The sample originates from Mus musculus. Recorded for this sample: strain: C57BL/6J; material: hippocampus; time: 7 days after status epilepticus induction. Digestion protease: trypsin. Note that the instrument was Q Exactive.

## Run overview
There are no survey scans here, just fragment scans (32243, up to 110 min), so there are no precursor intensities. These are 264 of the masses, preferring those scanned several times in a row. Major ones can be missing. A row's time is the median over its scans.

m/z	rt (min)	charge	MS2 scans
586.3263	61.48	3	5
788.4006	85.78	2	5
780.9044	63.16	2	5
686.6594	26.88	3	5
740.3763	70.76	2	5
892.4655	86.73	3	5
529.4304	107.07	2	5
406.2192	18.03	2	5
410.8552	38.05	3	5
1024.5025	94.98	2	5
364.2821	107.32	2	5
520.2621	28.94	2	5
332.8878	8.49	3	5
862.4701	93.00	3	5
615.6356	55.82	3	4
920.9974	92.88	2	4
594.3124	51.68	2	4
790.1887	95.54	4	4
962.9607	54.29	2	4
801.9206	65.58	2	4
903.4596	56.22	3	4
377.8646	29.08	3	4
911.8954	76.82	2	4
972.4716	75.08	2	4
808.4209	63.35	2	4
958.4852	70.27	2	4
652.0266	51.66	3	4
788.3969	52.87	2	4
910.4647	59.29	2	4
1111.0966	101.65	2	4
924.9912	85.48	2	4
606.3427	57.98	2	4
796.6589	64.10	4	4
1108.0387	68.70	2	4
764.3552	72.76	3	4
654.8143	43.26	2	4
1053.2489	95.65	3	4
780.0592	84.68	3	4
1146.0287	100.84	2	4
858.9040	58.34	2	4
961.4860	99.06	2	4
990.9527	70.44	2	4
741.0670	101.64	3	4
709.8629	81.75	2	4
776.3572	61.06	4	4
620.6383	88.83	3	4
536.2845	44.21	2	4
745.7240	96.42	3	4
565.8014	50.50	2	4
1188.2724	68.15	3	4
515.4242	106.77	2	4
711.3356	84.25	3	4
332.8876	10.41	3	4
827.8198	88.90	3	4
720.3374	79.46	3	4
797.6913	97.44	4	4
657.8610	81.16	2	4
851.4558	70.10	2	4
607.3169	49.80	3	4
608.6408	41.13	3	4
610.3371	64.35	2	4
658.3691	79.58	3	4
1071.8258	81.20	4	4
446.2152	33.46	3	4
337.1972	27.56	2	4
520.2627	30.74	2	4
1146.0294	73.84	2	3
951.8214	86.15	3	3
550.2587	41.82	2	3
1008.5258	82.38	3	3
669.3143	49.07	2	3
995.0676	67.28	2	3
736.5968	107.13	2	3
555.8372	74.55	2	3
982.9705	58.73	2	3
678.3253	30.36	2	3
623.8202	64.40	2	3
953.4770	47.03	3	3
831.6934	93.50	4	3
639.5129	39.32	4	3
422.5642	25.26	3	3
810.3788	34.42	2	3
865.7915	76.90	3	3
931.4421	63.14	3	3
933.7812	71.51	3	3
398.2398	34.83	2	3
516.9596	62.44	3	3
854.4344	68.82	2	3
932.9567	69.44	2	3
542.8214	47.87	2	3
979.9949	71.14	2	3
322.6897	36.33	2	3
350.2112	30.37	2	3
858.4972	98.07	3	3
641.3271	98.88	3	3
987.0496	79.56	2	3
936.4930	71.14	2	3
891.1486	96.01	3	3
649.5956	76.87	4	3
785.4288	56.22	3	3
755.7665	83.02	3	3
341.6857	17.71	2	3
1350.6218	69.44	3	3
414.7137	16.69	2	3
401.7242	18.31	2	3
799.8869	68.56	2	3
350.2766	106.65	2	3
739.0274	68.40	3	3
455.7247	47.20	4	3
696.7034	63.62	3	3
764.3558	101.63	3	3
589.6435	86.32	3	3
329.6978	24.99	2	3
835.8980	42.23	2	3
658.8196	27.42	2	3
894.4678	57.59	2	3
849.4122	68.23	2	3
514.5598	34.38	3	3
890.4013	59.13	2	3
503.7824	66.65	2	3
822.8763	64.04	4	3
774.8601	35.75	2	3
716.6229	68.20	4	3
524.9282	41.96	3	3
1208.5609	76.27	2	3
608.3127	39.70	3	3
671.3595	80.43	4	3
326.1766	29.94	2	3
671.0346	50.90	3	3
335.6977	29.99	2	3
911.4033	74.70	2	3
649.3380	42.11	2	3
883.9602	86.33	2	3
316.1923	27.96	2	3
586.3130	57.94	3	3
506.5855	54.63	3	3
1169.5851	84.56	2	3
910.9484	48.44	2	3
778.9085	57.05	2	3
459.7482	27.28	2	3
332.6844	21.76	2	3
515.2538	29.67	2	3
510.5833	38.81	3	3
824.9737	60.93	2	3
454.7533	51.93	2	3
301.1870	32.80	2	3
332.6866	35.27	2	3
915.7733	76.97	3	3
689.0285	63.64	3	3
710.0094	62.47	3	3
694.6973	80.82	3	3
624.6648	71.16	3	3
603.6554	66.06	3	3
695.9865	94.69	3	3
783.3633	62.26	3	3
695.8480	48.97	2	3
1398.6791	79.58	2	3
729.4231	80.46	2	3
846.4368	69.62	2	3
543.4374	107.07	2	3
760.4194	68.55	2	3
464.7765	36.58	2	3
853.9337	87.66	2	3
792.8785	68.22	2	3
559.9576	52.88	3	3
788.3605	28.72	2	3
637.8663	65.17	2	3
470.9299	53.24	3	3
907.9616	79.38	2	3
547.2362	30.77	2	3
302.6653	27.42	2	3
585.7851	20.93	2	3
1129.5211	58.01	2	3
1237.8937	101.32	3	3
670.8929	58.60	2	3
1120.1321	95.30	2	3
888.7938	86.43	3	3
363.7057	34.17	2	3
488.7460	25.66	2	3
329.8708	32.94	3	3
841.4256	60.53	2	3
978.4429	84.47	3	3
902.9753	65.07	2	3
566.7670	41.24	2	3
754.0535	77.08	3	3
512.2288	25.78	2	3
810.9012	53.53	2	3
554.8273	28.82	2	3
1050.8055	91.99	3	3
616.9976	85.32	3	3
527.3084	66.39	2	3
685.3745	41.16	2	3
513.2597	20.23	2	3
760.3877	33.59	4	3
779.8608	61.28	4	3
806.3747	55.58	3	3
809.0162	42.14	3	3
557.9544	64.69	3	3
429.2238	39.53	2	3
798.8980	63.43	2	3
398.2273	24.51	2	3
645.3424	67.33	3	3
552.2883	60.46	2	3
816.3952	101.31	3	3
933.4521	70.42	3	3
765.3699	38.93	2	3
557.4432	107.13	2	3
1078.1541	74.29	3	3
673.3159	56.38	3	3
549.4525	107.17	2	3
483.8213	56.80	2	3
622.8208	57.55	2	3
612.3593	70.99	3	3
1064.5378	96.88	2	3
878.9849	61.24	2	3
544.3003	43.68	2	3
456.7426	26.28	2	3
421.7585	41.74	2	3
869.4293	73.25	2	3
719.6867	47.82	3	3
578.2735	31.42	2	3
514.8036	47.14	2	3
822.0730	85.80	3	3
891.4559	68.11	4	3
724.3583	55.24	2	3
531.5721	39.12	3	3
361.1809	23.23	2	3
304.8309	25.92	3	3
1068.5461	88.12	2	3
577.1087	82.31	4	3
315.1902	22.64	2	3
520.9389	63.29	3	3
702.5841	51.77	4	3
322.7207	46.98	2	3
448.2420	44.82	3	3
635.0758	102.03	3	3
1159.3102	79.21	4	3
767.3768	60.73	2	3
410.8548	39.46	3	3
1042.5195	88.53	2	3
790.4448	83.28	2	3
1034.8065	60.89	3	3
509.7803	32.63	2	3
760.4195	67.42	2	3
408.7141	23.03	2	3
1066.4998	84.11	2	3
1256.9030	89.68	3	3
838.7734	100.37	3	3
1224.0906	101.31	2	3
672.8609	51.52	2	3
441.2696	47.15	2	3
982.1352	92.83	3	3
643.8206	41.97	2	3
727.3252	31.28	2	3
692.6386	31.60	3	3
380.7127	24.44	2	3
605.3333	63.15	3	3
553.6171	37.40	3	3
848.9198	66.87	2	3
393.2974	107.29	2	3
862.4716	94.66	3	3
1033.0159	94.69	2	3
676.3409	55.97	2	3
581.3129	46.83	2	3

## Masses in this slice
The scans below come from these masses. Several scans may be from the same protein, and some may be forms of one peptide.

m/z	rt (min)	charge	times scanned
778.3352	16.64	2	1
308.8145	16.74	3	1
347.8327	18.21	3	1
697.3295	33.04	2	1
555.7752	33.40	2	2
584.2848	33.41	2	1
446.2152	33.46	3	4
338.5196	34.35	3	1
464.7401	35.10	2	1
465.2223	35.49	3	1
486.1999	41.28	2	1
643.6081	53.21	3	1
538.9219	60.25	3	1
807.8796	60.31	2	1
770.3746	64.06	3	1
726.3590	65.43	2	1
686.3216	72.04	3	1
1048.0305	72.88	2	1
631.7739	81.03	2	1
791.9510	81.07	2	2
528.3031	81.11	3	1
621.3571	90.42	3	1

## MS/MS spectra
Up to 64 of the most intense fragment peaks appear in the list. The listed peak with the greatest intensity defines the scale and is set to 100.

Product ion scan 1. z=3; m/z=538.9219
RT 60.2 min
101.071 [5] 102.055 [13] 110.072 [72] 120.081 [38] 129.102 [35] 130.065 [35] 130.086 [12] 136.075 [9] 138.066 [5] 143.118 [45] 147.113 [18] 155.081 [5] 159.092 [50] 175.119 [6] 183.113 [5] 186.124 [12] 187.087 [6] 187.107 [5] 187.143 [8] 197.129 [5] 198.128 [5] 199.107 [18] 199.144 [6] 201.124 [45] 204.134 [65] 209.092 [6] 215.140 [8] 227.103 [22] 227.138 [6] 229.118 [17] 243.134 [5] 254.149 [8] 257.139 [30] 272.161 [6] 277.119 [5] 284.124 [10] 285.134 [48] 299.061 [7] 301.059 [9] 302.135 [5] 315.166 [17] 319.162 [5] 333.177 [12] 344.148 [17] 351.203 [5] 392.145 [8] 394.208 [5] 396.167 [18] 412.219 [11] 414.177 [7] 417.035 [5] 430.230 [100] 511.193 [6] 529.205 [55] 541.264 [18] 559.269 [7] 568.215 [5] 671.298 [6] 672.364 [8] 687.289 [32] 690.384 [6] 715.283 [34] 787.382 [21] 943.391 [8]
What it could be: {"HFEDWIDLEPEGK": "99%"}
Protein: Protein kinase C epsilon type (Prkce, P16054)
Assignments: imm E at 102.055; imm H at 110.072; imm F at 120.081; y1-H2O at 129.102; y1-NH3 at 130.086; y1 at 147.113; imm W at 159.092; y2-H2O at 186.124; y2-NH3 at 187.107; int(EP-CO) at 199.107; int(ID-CO) at 201.124; y2 at 204.134; int(EP-H2O) at 209.092; int(LE-CO) at 215.140; int(EP) at 227.103; int(ID) at 229.118; int(LE) at 243.134; a2 at 257.139; int(FE) at 277.119; int(PEG) at 284.124; b2 at 285.134; y3-H2O at 315.166; y3 at 333.177; int(FED) at 392.145; b3-H2O at 396.167; y4-H2O at 412.219; b3 at 414.177; y4 at 430.230; b4-H2O at 511.193; b4 at 529.205; y5-H2O at 541.264; y5 at 559.269; a5 at 687.289; b5 at 715.283; y7 at 787.382; b7 at 943.391

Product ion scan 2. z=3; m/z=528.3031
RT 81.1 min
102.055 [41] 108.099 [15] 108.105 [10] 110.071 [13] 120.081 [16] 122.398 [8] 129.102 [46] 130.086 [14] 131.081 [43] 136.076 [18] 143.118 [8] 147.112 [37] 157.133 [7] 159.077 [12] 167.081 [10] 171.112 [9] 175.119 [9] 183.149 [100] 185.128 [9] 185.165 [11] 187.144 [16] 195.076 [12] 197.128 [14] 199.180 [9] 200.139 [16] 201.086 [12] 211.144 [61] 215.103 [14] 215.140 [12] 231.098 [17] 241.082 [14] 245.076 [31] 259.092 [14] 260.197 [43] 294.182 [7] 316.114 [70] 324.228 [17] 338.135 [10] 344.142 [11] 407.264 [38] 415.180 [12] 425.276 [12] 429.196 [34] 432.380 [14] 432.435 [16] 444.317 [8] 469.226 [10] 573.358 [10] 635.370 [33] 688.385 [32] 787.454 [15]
What it could be: {"EEPILTLVDEAIIK": "99%"}
Protein: Protein kinase C epsilon type (Prkce, P16054)
Assignments: a1 at 102.055; y1-H2O at 129.102; y1-NH3 at 130.086; y1 at 147.112; y3++ at 187.144; a2 at 231.098; b2-H2O at 241.082; b2 at 259.092; y2 at 260.197; int(DEA) at 316.114; int(PIL) at 324.228; b3-H2O at 338.135; int(VDE) at 344.142; int(VDEA) at 415.180; int(PILT) at 425.276; int(DEAI) at 429.196; y4 at 444.317; b4 at 469.226; y5 at 573.358; y6 at 688.385; y7 at 787.454

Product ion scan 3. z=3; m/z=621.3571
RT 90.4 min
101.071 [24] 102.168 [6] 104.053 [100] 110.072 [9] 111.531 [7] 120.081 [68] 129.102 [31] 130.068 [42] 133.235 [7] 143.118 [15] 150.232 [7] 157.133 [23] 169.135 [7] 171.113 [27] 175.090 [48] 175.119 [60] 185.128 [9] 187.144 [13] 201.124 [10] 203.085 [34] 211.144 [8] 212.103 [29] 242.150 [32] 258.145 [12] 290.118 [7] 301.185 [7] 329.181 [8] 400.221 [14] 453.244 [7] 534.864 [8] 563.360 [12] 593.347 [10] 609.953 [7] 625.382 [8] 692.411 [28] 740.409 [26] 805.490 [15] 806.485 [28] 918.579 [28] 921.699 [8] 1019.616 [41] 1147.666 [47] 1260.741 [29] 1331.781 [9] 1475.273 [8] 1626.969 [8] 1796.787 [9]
What it could be: {"MASAVAAIQTLLEFLKR": "99%"}
Protein: Translation initiation factor eIF2B subunit alpha (Eif2b1, Q99LC8)
Assignments: imm Q at 101.071; imm M at 104.053; imm F at 120.081; int(AV-CO) at 143.118; int(AI-CO) at 157.133; int(AV) at 171.113; a2 at 175.090; y1 at 175.119; int(AI) at 185.128; b2 at 203.085; int(IQ) at 242.150; int(SAV) at 258.145; b3 at 290.118; int(ASAV) at 329.181; y4 at 563.360; y5 at 692.411; y6 at 805.490; y7 at 918.579; y8 at 1019.616; y9 at 1147.666; y11 at 1331.781

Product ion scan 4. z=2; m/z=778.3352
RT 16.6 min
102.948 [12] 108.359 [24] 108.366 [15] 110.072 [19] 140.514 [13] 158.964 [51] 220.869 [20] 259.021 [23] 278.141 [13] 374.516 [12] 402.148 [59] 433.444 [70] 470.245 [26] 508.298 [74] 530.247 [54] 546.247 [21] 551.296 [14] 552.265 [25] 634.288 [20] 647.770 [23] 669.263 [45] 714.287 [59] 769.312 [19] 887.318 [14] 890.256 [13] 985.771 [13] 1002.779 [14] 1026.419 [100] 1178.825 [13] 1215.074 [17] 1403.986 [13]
What it could be: {"AELESDPPYMEM[+15.9949]K": "30%", "AELESDPPYM[+15.9949]EMK": "25%", "other": "45%"}
The doubt is over which residue is modified.
Protein: Centrosome and spindle pole associated protein 1 (Cspp1, B2RX88), if the peptide is right
Assignments, assuming the first: b5 at 530.247; y8 at 1026.419

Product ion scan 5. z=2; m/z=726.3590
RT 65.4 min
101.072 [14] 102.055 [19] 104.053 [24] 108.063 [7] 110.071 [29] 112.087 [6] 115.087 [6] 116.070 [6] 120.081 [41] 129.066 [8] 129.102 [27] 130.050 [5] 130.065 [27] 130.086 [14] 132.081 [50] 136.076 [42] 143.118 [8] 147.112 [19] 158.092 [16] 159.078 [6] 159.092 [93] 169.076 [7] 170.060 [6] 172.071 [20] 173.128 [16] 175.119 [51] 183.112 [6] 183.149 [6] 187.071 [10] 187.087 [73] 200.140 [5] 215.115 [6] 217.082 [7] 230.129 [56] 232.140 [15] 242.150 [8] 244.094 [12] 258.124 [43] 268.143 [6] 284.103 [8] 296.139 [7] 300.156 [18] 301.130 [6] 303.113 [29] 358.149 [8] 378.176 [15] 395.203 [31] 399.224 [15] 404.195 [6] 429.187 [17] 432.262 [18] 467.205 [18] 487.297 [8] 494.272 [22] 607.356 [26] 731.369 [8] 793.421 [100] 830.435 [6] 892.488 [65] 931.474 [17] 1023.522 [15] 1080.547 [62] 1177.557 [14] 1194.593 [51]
What it could be: {"AWNGMVGELVYGR": "99%"}
Protein: Glutamate receptor 1 (Gria1, P23818)
Assignments: imm E at 102.055; imm M at 104.053; imm R-NH3 at 112.087; imm Y at 136.076; y1-NH3 at 158.092; int(GE-CO) at 159.078; imm W at 159.092; int(NG) at 172.071; y1 at 175.119; int(GE) at 187.071; y2-NH3 at 215.115; a2 at 230.129; y2 at 232.140; b2 at 258.124; int(GEL) at 300.156; int(WN) at 301.130; int(NGM) at 303.113; int(WNG) at 358.149; y3-NH3 at 378.176; y3 at 395.203; int(VGEL) at 399.224; b4 at 429.187; y4 at 494.272; y5 at 607.356; y7 at 793.421; y8 at 892.488; y9 at 1023.522; y10 at 1080.547; y11-NH3 at 1177.557; y11 at 1194.593

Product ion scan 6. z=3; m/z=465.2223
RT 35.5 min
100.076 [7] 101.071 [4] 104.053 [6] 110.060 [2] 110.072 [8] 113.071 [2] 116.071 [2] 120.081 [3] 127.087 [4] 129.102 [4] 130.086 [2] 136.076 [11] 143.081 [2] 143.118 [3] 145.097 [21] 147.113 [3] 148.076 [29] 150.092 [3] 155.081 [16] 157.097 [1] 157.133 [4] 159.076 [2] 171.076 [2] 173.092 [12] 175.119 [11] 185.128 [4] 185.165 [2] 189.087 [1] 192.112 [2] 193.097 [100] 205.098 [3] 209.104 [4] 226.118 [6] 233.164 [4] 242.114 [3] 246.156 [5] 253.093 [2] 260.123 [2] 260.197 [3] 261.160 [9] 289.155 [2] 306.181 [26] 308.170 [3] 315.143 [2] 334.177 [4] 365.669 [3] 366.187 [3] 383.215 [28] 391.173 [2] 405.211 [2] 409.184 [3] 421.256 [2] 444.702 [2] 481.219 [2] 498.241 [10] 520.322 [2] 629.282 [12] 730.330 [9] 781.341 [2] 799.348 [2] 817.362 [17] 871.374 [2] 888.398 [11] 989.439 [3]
What it could be: {"[+57.0215]-YLATASTMDHAR": "75%", "other": "25%"}
Protein: Isoform 4 of Myelin basic protein (Mbp, P04370-4) (or a close relative), if the peptide is right
Assignments: imm M at 104.053; imm H at 110.072; imm Y at 136.076; int(AT-CO) at 145.097; int(AT-H2O) at 155.081; int(LA-CO) at 157.133; int(AS) at 159.076; int(ST-H2O) at 171.076; int(AT) at 173.092; y1 at 175.119; int(LA) at 185.128; int(ST) at 189.087; y3++ at 192.112; a1 at 193.097; int(HA) at 209.104; int(TAS-H2O) at 242.114; y2 at 246.156; int(DH) at 253.093; int(TAS) at 260.123; a2 at 306.181; y5++ at 315.143; b2 at 334.177; y6++ at 365.669; y3-NH3 at 366.187; y3 at 383.215; b3 at 405.211; y7++ at 409.184; y8++ at 444.702; y4-NH3 at 481.219; y4 at 498.241; y5 at 629.282; y6 at 730.330; y7-H2O at 799.348; y7 at 817.362; y8-NH3 at 871.374; y8 at 888.398; y9 at 989.439

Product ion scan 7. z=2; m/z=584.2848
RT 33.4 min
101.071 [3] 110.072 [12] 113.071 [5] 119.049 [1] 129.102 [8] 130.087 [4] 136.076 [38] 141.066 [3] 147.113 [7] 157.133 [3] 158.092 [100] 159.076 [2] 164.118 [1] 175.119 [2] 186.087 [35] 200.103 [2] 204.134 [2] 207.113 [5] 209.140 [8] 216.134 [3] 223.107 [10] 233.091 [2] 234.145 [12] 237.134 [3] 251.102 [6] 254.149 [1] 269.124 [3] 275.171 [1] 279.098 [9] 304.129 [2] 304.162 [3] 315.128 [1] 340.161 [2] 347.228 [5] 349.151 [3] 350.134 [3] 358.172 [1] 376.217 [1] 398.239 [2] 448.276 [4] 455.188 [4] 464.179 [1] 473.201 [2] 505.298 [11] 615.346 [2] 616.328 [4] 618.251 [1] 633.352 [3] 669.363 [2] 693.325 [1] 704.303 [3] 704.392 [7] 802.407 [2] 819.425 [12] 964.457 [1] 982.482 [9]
What it could be: {"[+57.0215]-GAYDAQGTLSK": "70%", "other": "30%"}
Protein: Isoform 4 of Myelin basic protein (Mbp, P04370-4) (or a close relative), if the peptide is right
Assignments: imm Q at 101.071; y1-H2O at 129.102; y1-NH3 at 130.087; imm Y at 136.076; int(GT-H2O) at 141.066; y1 at 147.113; a2 at 158.092; int(GT) at 159.076; b2 at 186.087; int(AQ) at 200.103; y2-H2O at 216.134; y2 at 234.145; int(YD-CO) at 251.102; int(YD) at 279.098; int(DAQ) at 315.128; y3 at 347.228; b3 at 349.151; int(AYD) at 350.134; int(AQGT) at 358.172; y4 at 448.276; b4 at 464.179; y5 at 505.298; y6-H2O at 615.346; y6-NH3 at 616.328; y6 at 633.352; y7 at 704.392; y8 at 819.425; y9 at 982.482

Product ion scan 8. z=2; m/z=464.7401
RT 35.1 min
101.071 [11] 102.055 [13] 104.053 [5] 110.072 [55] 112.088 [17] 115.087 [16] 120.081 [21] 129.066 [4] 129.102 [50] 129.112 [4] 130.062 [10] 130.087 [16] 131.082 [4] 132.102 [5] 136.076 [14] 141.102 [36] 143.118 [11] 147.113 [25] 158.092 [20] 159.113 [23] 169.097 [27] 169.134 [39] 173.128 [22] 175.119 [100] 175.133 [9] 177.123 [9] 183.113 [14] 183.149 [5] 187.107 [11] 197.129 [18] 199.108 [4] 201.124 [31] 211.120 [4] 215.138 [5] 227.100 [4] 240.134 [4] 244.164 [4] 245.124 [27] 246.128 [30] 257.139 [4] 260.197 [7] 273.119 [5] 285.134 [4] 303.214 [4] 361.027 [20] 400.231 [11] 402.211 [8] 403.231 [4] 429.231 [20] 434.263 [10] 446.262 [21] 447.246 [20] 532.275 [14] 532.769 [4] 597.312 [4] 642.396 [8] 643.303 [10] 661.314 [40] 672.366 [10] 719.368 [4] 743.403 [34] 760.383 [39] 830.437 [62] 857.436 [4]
What it could be: {"APVEELDR": "99%"}
Protein: Kalirin (Kalrn, A2CG49)
Assignments: imm E at 102.055; imm R-NH3 at 112.088; imm R at 129.112; a2 at 141.102; y1-NH3 at 158.092; b2 at 169.097; y1 at 175.119; y2-NH3 at 273.119; y3 at 403.231; y4 at 532.275; y5-H2O at 643.303; y5 at 661.314; y6 at 760.383; y7 at 857.436

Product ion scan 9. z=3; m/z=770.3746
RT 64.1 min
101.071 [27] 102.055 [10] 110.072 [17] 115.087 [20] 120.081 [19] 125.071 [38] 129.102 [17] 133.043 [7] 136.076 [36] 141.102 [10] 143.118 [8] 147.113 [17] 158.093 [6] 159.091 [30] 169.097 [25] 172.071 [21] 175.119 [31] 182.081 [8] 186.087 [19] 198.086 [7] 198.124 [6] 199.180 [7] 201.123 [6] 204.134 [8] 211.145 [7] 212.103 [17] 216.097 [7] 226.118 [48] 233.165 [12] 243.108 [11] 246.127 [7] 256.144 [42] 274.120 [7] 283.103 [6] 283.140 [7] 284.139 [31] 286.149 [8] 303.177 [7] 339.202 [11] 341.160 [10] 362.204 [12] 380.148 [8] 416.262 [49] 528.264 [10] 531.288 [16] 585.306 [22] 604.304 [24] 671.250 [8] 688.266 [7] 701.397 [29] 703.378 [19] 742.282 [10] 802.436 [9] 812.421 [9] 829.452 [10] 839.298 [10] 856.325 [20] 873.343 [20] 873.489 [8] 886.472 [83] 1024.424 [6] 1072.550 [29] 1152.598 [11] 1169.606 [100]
What it could be: {"GNAGDC[+57.0215]LANPAVPWGQGIDIQR": "99%"}
Protein: Glutamate receptor 1 (Gria1, P23818)
Assignments: imm Q at 101.071; imm C(cam) at 133.043; int(PA-CO) at 141.102; y1-NH3 at 158.093; imm W at 159.091; int(PA) at 169.097; b2 at 172.071; y1 at 175.119; int(NA) at 186.087; int(NP) at 212.103; b3 at 243.108; int(C[+57.0215]L-CO) at 246.127; int(PW-CO) at 256.144; int(C[+57.0215]L) at 274.120; b4-NH3 at 283.103; int(ANP) at 283.140; int(PW) at 284.139; y2-NH3 at 286.149; y2 at 303.177; int(PWG) at 341.160; y3 at 416.262; y9-NH3++ at 528.264; y4 at 531.288; y10++ at 585.306; b7-NH3 at 671.250; b7 at 688.266; y6 at 701.397; b8-NH3 at 742.282; y7-NH3 at 812.421; y7 at 829.452; b9-NH3 at 856.325; b9 at 873.343; y8 at 886.472; b11-NH3 at 1024.424; y9 at 1072.550; y10 at 1169.606

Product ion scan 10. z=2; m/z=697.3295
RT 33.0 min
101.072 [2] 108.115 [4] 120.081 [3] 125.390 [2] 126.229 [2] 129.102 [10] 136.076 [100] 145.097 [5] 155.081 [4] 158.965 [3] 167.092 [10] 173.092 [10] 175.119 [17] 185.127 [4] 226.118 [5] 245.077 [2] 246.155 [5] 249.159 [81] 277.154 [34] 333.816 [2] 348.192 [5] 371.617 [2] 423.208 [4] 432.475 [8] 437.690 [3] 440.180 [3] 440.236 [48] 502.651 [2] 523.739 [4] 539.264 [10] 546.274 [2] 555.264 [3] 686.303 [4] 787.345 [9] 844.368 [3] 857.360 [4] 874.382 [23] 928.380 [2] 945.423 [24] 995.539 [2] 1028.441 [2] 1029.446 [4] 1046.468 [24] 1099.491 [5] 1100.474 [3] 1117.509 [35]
What it could be: {"YLATASTMDH[+57.0215]AR": "90%"}
Protein: Isoform 4 of Myelin basic protein (Mbp, P04370-4) (or a close relative)
Assignments: imm Y at 136.076; int(AT-CO) at 145.097; int(AT-H2O) at 155.081; int(AT) at 173.092; y1 at 175.119; int(LA) at 185.127; y2 at 246.155; a2 at 249.159; b2 at 277.154; b3 at 348.192; y3-NH3 at 423.208; y7++ at 437.690; y3 at 440.236; y9++ at 523.739; y4 at 555.264; y5 at 686.303; y6 at 787.345; y7-NH3 at 857.360; y7 at 874.382; y8 at 945.423; y9-NH3 at 1029.446; y9 at 1046.468; y10-H2O at 1099.491; y10-NH3 at 1100.474; y10 at 1117.509

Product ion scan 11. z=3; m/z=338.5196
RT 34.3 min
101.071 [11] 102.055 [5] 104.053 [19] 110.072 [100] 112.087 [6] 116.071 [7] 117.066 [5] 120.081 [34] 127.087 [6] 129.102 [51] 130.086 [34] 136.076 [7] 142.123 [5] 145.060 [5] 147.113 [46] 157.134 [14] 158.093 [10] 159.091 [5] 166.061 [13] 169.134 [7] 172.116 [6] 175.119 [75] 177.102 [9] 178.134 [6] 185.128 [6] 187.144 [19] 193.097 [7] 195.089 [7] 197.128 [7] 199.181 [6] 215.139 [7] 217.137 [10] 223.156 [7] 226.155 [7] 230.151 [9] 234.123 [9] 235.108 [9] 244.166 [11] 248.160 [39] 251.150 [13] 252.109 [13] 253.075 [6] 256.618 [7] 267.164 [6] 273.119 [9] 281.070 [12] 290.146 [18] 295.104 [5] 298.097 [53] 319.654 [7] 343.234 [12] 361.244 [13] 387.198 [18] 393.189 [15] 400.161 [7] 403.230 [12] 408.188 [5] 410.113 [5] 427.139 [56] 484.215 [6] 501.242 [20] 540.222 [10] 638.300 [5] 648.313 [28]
What it could be: {"C[+57.0215]HELIITK": "99%"}
Protein: Protein kinase C epsilon type (Prkce, P16054)
Assignments: imm E at 102.055; imm H at 110.072; y2-NH3++ at 116.071; y1-H2O at 129.102; y1-NH3 at 130.086; y1 at 147.113; y2-H2O at 230.151; y2 at 248.160; b2 at 298.097; y3-H2O at 343.234; y3 at 361.244; b3 at 427.139; b4 at 540.222

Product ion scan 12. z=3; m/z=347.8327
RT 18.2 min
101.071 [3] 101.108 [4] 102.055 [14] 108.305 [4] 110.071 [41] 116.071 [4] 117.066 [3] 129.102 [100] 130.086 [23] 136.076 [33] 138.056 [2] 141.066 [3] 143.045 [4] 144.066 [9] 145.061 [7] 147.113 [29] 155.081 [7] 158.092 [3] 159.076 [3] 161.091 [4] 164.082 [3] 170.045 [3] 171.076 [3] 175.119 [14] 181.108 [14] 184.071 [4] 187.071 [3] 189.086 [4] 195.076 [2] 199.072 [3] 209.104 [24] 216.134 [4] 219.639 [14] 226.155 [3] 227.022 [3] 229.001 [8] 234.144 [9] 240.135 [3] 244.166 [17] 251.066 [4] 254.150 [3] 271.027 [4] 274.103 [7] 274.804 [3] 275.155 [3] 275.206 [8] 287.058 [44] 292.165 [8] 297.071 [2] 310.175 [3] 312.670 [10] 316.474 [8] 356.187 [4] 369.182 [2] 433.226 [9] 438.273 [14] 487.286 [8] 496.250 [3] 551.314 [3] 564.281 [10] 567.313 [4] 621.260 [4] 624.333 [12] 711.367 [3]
What it could be: {"NDTSGEYKK": "99%"}
Protein: Annexin A6 (Anxa6, P14824)
Assignments: imm K at 101.108; imm E at 102.055; y1-H2O at 129.102; y1-NH3 at 130.086; imm Y at 136.076; y1 at 147.113; y3++ at 219.639; int(SGE) at 274.103; y4-H2O++ at 275.155; y2 at 275.206; y5++ at 312.670; y6++ at 356.187; y3 at 438.273; y4 at 567.313; y5 at 624.333; y6 at 711.367

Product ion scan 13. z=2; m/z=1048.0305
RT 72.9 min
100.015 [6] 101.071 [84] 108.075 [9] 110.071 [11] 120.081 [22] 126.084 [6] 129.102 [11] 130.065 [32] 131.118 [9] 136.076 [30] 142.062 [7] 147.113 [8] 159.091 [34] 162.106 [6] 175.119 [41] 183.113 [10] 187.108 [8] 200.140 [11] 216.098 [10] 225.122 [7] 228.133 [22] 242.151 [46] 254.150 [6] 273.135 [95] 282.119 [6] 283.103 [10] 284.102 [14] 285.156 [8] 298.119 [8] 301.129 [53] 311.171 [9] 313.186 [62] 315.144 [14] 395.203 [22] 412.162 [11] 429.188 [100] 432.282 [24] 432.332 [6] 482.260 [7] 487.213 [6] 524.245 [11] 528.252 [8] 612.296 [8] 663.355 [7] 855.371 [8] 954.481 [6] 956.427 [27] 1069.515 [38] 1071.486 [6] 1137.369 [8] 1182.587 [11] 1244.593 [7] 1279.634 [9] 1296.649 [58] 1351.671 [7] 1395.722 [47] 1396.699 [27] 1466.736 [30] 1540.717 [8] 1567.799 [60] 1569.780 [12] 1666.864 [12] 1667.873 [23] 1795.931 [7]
What it could be: {"NWQVTAVNILTTTEEGYR": "99%"}
Protein: Glutamate receptor 1 (Gria1, P23818)
Assignments: imm Q at 101.071; imm Y at 136.076; imm W at 159.091; y1 at 175.119; int(QV-CO) at 200.140; int(QV) at 228.133; a2 at 273.135; b2-NH3 at 284.102; int(AVN) at 285.156; b2 at 301.129; int(WQ) at 315.144; y3 at 395.203; b3-NH3 at 412.162; b3 at 429.188; y4 at 524.245; b4 at 528.252; y7 at 855.371; y8 at 956.427; y9 at 1069.515; y10 at 1182.587; y11-NH3 at 1279.634; y11 at 1296.649; y12 at 1395.722; y13 at 1466.736; y14 at 1567.799; y15 at 1666.864; y15 M+1 at 1667.873

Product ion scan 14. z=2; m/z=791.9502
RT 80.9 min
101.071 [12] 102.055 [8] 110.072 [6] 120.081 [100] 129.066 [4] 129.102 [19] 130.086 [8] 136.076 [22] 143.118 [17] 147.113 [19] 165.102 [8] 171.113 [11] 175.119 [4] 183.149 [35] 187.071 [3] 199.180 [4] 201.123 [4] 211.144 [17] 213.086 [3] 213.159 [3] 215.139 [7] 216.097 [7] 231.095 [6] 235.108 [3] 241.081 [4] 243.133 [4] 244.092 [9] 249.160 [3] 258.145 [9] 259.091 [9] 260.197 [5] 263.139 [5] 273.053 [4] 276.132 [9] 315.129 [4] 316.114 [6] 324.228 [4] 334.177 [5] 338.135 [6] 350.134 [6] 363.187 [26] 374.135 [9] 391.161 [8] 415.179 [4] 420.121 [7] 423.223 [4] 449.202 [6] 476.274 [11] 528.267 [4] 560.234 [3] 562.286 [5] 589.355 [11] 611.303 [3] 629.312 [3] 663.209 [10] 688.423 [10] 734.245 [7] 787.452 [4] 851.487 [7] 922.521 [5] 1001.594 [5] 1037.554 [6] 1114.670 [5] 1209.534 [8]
Same neutral mass as scan 2, in a different charge state and at about the same time. Shared peaks include that scan's b2, y1, y2 and y7.
What it could be: {"EEPILTLVDEAIIK": "90%"}
Protein: Protein kinase C epsilon type (Prkce, P16054)
Assignments: a1 at 102.055; y1-H2O at 129.102; y1-NH3 at 130.086; y1 at 147.113; a2 at 231.095; b2-H2O at 241.081; b2 at 259.091; y2 at 260.197; b3-H2O at 338.135; y7 at 787.452; y9 at 1001.594; y10 at 1114.670

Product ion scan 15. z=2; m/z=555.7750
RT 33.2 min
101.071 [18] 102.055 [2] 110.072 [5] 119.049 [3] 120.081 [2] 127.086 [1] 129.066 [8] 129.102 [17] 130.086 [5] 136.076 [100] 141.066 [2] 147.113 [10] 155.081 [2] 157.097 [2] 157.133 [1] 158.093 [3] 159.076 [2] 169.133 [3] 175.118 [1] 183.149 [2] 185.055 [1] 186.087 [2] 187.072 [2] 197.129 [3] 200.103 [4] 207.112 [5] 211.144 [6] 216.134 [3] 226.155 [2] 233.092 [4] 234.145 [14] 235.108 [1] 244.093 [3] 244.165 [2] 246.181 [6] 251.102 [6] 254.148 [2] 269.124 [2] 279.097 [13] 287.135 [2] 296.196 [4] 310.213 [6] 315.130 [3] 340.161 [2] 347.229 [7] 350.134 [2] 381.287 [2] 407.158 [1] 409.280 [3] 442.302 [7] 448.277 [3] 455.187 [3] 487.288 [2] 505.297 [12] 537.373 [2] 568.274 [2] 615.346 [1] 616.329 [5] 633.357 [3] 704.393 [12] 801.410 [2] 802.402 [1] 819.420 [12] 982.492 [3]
What it could be: {"GAYDAQGTLSK": "99%"}
Protein: Isoform 4 of Myelin basic protein (Mbp, P04370-4) (or a close relative)
Assignments: a2 at 101.071; b2 at 129.066; y1-H2O at 129.102; y1-NH3 at 130.086; imm Y at 136.076; int(GT-H2O) at 141.066; y1 at 147.113; int(QG-CO) at 158.093; int(GT) at 159.076; int(QG) at 186.087; int(DA) at 187.072; int(AQ) at 200.103; int(AY-CO) at 207.112; y2-H2O at 216.134; y2 at 234.145; int(AY) at 235.108; int(YD-CO) at 251.102; int(QGT-H2O) at 269.124; int(YD) at 279.097; int(QGT) at 287.135; int(DAQ) at 315.130; y3 at 347.229; int(AYD) at 350.134; b4 at 407.158; y4 at 448.277; y5-H2O at 487.288; y5 at 505.297; y6-H2O at 615.346; y6-NH3 at 616.329; y6 at 633.357; y7 at 704.393; y8-H2O at 801.410; y8-NH3 at 802.402; y8 at 819.420; y9 at 982.492

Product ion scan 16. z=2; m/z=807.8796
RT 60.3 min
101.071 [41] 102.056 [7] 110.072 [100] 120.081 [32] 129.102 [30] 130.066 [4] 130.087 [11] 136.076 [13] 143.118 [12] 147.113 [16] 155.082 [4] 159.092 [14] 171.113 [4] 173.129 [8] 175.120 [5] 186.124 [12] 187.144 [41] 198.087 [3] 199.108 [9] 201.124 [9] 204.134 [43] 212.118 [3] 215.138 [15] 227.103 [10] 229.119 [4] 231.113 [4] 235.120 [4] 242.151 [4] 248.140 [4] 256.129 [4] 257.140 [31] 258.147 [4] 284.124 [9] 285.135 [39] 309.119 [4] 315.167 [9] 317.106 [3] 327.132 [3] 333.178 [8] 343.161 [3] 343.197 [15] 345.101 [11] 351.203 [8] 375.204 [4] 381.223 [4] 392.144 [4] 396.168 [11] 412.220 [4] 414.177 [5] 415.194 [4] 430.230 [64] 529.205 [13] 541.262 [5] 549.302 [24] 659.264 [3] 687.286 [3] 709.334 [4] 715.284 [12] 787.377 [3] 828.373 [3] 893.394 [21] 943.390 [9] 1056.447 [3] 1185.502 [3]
Same neutral mass as scan 1, in a different charge state and at about the same time. The peaks in common include scan 1's b4, b5, b7, y1, y2, y3, y4 and y7.
What it could be: {"HFEDWIDLEPEGK": "90%"}
Protein: Protein kinase C epsilon type (Prkce, P16054)
Assignments: imm E at 102.056; imm H at 110.072; imm F at 120.081; y1-H2O at 129.102; y1-NH3 at 130.087; y1 at 147.113; imm W at 159.092; y2-H2O at 186.124; int(EP-CO) at 199.108; int(ID-CO) at 201.124; y2 at 204.134; int(EP) at 227.103; int(ID) at 229.119; a2 at 257.140; int(PEG) at 284.124; b2 at 285.135; y3-H2O at 315.167; y3 at 333.178; int(FED) at 392.144; b3-H2O at 396.168; y4-H2O at 412.220; b3 at 414.177; y4 at 430.230; b4 at 529.205; y5-H2O at 541.262; a5 at 687.286; b5 at 715.284; y7 at 787.377; b6 at 828.373; b7 at 943.390

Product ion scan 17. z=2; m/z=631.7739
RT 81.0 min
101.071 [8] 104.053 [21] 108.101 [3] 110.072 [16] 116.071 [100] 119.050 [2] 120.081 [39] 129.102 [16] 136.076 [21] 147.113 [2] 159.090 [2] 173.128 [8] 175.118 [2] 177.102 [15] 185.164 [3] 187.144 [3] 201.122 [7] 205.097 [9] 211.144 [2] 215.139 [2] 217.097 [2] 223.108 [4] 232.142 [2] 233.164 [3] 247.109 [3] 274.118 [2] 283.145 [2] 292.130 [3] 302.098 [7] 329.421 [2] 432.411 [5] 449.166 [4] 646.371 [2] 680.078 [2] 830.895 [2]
What it could be: {"GFSYFGEDLMP": "90%"}
Protein: Protein kinase C epsilon type (Prkce, P16054)
Assignments: imm M at 104.053; y1 at 116.071; imm F at 120.081; imm Y at 136.076; a2 at 177.102; b2 at 205.097; y2 at 247.109; b3-H2O at 274.118; b3 at 292.130; int(GED) at 302.098; int(FGED) at 449.166

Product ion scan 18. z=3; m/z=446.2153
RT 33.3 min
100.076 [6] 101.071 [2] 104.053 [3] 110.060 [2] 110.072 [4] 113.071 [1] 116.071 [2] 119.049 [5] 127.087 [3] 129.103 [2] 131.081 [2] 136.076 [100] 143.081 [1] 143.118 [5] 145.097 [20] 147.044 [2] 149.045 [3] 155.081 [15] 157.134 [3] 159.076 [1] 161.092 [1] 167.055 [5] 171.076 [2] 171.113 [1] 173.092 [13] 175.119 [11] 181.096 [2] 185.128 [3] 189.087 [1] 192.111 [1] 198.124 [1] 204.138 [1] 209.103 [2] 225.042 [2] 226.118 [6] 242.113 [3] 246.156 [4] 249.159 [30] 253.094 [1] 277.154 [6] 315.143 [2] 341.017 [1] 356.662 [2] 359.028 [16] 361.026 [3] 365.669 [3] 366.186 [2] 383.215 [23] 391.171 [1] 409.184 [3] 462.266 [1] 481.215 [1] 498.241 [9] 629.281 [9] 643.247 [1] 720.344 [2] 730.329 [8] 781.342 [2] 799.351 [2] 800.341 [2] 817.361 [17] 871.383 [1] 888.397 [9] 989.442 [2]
Relative to scan 10, the neutral mass is about 57.02 Da lighter. The peaks in common include scan 10's b2, y1 and y2. Shifted by that mass: that scan's y3 to 383.215, y4 to 498.241, y5 to 629.281, y6 to 730.329, y7 to 817.361.
What it could be: {"YLATASTMDHAR": "99%"}
Protein: Isoform 4 of Myelin basic protein (Mbp, P04370-4) (or a close relative)
Assignments: imm M at 104.053; imm H at 110.072; int(AS-CO) at 131.081; imm Y at 136.076; int(AT-CO) at 145.097; int(AT-H2O) at 155.081; int(LA-CO) at 157.134; int(AS) at 159.076; int(ST-CO) at 161.092; int(ST-H2O) at 171.076; int(AT) at 173.092; y1 at 175.119; int(LA) at 185.128; int(ST) at 189.087; y3++ at 192.111; int(HA) at 209.103; y2 at 246.156; a2 at 249.159; int(DH) at 253.094; b2 at 277.154; y5++ at 315.143; y6-H2O++ at 356.662; y6++ at 365.669; y3-NH3 at 366.186; y3 at 383.215; y7++ at 409.184; y4-NH3 at 481.215; y4 at 498.241; y5 at 629.281; y6 at 730.329; y7-H2O at 799.351; y7-NH3 at 800.341; y7 at 817.361; y8 at 888.397; y9 at 989.442

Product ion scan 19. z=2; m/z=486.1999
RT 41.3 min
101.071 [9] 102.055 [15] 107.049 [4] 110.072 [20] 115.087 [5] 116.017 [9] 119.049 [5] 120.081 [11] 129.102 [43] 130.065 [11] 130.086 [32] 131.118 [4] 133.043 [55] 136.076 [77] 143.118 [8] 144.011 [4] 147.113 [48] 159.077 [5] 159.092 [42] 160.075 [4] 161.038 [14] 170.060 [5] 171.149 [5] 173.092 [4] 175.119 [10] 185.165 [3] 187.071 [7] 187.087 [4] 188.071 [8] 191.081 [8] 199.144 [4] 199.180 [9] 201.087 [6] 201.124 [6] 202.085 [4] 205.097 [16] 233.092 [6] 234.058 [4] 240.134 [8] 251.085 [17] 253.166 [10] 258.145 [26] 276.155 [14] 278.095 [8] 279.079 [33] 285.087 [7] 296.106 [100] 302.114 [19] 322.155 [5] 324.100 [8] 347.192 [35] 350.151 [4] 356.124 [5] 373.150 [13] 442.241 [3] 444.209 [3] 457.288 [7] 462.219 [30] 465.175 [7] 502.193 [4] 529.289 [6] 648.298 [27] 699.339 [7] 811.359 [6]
What it could be: no reliable match

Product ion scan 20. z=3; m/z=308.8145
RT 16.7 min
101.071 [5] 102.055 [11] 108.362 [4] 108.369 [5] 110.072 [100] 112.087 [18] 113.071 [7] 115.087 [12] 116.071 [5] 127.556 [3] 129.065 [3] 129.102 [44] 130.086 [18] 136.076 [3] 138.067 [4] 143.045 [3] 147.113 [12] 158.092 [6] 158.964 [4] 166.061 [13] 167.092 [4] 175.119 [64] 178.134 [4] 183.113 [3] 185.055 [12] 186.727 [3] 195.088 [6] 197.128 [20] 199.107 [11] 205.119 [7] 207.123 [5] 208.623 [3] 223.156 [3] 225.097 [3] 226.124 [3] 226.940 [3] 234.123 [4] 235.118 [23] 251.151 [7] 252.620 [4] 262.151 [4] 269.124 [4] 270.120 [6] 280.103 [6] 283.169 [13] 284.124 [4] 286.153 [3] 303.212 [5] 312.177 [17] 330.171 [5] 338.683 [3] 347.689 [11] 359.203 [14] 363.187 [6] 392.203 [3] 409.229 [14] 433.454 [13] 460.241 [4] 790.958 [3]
What it could be: {"DDERPHR": "99%"}
Protein: Eukaryotic translation initiation factor 3 subunit A (Eif3a, P23116)
Assignments: imm E at 102.055; imm H at 110.072; imm R-NH3 at 112.087; y1-NH3 at 158.092; y1 at 175.119; y3++ at 205.119; y4++ at 283.169; y2 at 312.177; y5-H2O++ at 338.683; y5++ at 347.689; y3-NH3 at 392.203; y3 at 409.229

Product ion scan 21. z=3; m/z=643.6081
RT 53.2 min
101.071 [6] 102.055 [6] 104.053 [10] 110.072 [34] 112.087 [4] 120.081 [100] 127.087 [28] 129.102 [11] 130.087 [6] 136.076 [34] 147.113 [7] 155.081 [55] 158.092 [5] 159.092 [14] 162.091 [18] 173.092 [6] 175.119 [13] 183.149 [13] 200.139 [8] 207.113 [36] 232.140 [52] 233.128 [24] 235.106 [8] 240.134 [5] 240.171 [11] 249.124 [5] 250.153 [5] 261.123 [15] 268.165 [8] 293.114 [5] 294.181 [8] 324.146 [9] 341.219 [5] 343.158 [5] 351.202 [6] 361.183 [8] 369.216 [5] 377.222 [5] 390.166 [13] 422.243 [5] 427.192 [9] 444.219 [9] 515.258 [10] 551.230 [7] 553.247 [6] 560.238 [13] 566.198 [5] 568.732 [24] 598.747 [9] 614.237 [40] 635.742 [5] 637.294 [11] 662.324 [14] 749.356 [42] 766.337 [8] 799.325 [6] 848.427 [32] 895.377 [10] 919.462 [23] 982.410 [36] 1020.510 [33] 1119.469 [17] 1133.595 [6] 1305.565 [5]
What it could be: {"FSPYEWHSEEFEEGR": "99%"}
Protein: Glutamate receptor 1 (Gria1, P23818)
Assignments: imm E at 102.055; imm H at 110.072; imm R-NH3 at 112.087; imm F at 120.081; imm Y at 136.076; y1-NH3 at 158.092; imm W at 159.092; y1 at 175.119; a2 at 207.113; y2 at 232.140; int(PY-CO) at 233.128; b2 at 235.106; int(PY) at 261.123; int(YE) at 293.114; int(WH) at 324.146; y3 at 361.183; int(PYE) at 390.166; y9-H2O++ at 551.230; y9++ at 560.238; y5 at 637.294; y6 at 766.337; y12++ at 799.325; y7 at 895.377; y8 at 982.410; y9 at 1119.469

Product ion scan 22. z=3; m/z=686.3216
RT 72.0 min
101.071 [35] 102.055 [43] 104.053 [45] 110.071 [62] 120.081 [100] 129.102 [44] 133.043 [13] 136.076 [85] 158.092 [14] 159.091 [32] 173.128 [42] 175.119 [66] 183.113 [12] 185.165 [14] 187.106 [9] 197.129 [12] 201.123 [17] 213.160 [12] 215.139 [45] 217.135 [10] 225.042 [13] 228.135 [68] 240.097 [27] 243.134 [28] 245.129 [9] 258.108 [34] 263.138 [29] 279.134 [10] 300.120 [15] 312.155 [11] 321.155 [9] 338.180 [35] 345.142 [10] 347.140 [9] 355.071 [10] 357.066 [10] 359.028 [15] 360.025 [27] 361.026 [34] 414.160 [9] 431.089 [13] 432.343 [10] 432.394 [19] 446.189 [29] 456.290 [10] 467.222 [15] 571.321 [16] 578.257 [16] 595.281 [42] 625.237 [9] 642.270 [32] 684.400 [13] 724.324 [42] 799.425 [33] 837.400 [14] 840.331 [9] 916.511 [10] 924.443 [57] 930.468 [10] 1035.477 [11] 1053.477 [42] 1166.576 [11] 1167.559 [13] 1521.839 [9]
What it could be: {"TSEQVC[+57.0215]SVLESLEQEYR": "99%"}
Protein: Kalirin (Kalrn, A2CG49)
Assignments: imm Q at 101.071; imm E at 102.055; imm C(cam) at 133.043; imm Y at 136.076; y1-NH3 at 158.092; y1 at 175.119; b3-H2O at 300.120; y2-NH3 at 321.155; y2 at 338.180; int(SEQ) at 345.142; int(VC[+57.0215]S) at 347.140; b4 at 446.189; y3 at 467.222; y4-NH3 at 578.257; y4 at 595.281; y5 at 724.324; y6 at 837.400; y7 at 924.443; y8-H2O at 1035.477; y8 at 1053.477; y9 at 1166.576

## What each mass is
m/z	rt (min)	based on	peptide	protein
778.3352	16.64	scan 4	AELESDPPYMEM[+15.9949]K (only a guess)	Cspp1, if the peptide is right
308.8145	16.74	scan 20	DDERPHR	Eif3a
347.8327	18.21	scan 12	NDTSGEYKK	Anxa6
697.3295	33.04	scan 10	YLATASTMDH[+57.0215]AR	Mbp (or a close relative)
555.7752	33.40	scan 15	GAYDAQGTLSK	Mbp (or a close relative)
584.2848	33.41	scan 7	[+57.0215]-GAYDAQGTLSK (uncertain)	Mbp (or a close relative), if the peptide is right
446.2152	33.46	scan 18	YLATASTMDHAR	Mbp (or a close relative)
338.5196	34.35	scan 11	C[+57.0215]HELIITK	Prkce
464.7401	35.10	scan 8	APVEELDR	Kalrn
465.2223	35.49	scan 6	[+57.0215]-YLATASTMDHAR (uncertain)	Mbp (or a close relative), if the peptide is right
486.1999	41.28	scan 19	unlabelled	-
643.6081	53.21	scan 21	FSPYEWHSEEFEEGR	Gria1
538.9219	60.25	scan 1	HFEDWIDLEPEGK	Prkce
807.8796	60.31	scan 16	HFEDWIDLEPEGK	Prkce
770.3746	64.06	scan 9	GNAGDC[+57.0215]LANPAVPWGQGIDIQR	Gria1
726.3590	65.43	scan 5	AWNGMVGELVYGR	Gria1
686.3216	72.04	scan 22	TSEQVC[+57.0215]SVLESLEQEYR	Kalrn
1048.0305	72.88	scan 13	NWQVTAVNILTTTEEGYR	Gria1
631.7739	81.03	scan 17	GFSYFGEDLMP	Prkce
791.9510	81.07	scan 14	EEPILTLVDEAIIK	Prkce
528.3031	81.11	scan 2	EEPILTLVDEAIIK	Prkce
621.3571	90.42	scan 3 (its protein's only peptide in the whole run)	MASAVAAIQTLLEFLKR	Eif2b1 (rests on one peptide)

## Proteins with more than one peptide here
- Scans 1, 2, 11, 14, 16 and 17: 4 peptides of Protein kinase C epsilon type (Prkce, P16054). These scans cover residues 112-124, 212-219, 705-718 and 727-737 of its 737 residues.
- Scans 5, 9, 13 and 21: 4 peptides of Glutamate receptor 1 (Gria1, P23818). These scans cover residues 169-186, 318-339, 473-485 and 560-574 of its 907 residues.
- Scans 8 and 22: 2 peptides of Kalirin (Kalrn, A2CG49). These scans cover residues 222-229 and 984-1000 of its 2964 residues.
- Scans 10, 15 and 18: 2 peptides of Isoform 4 of Myelin basic protein (Mbp, P04370-4). These scans cover residues 13-24 and 167-177 of its 195 residues. Each could also come from a close relative. Scans 6 and 7 may belong here too.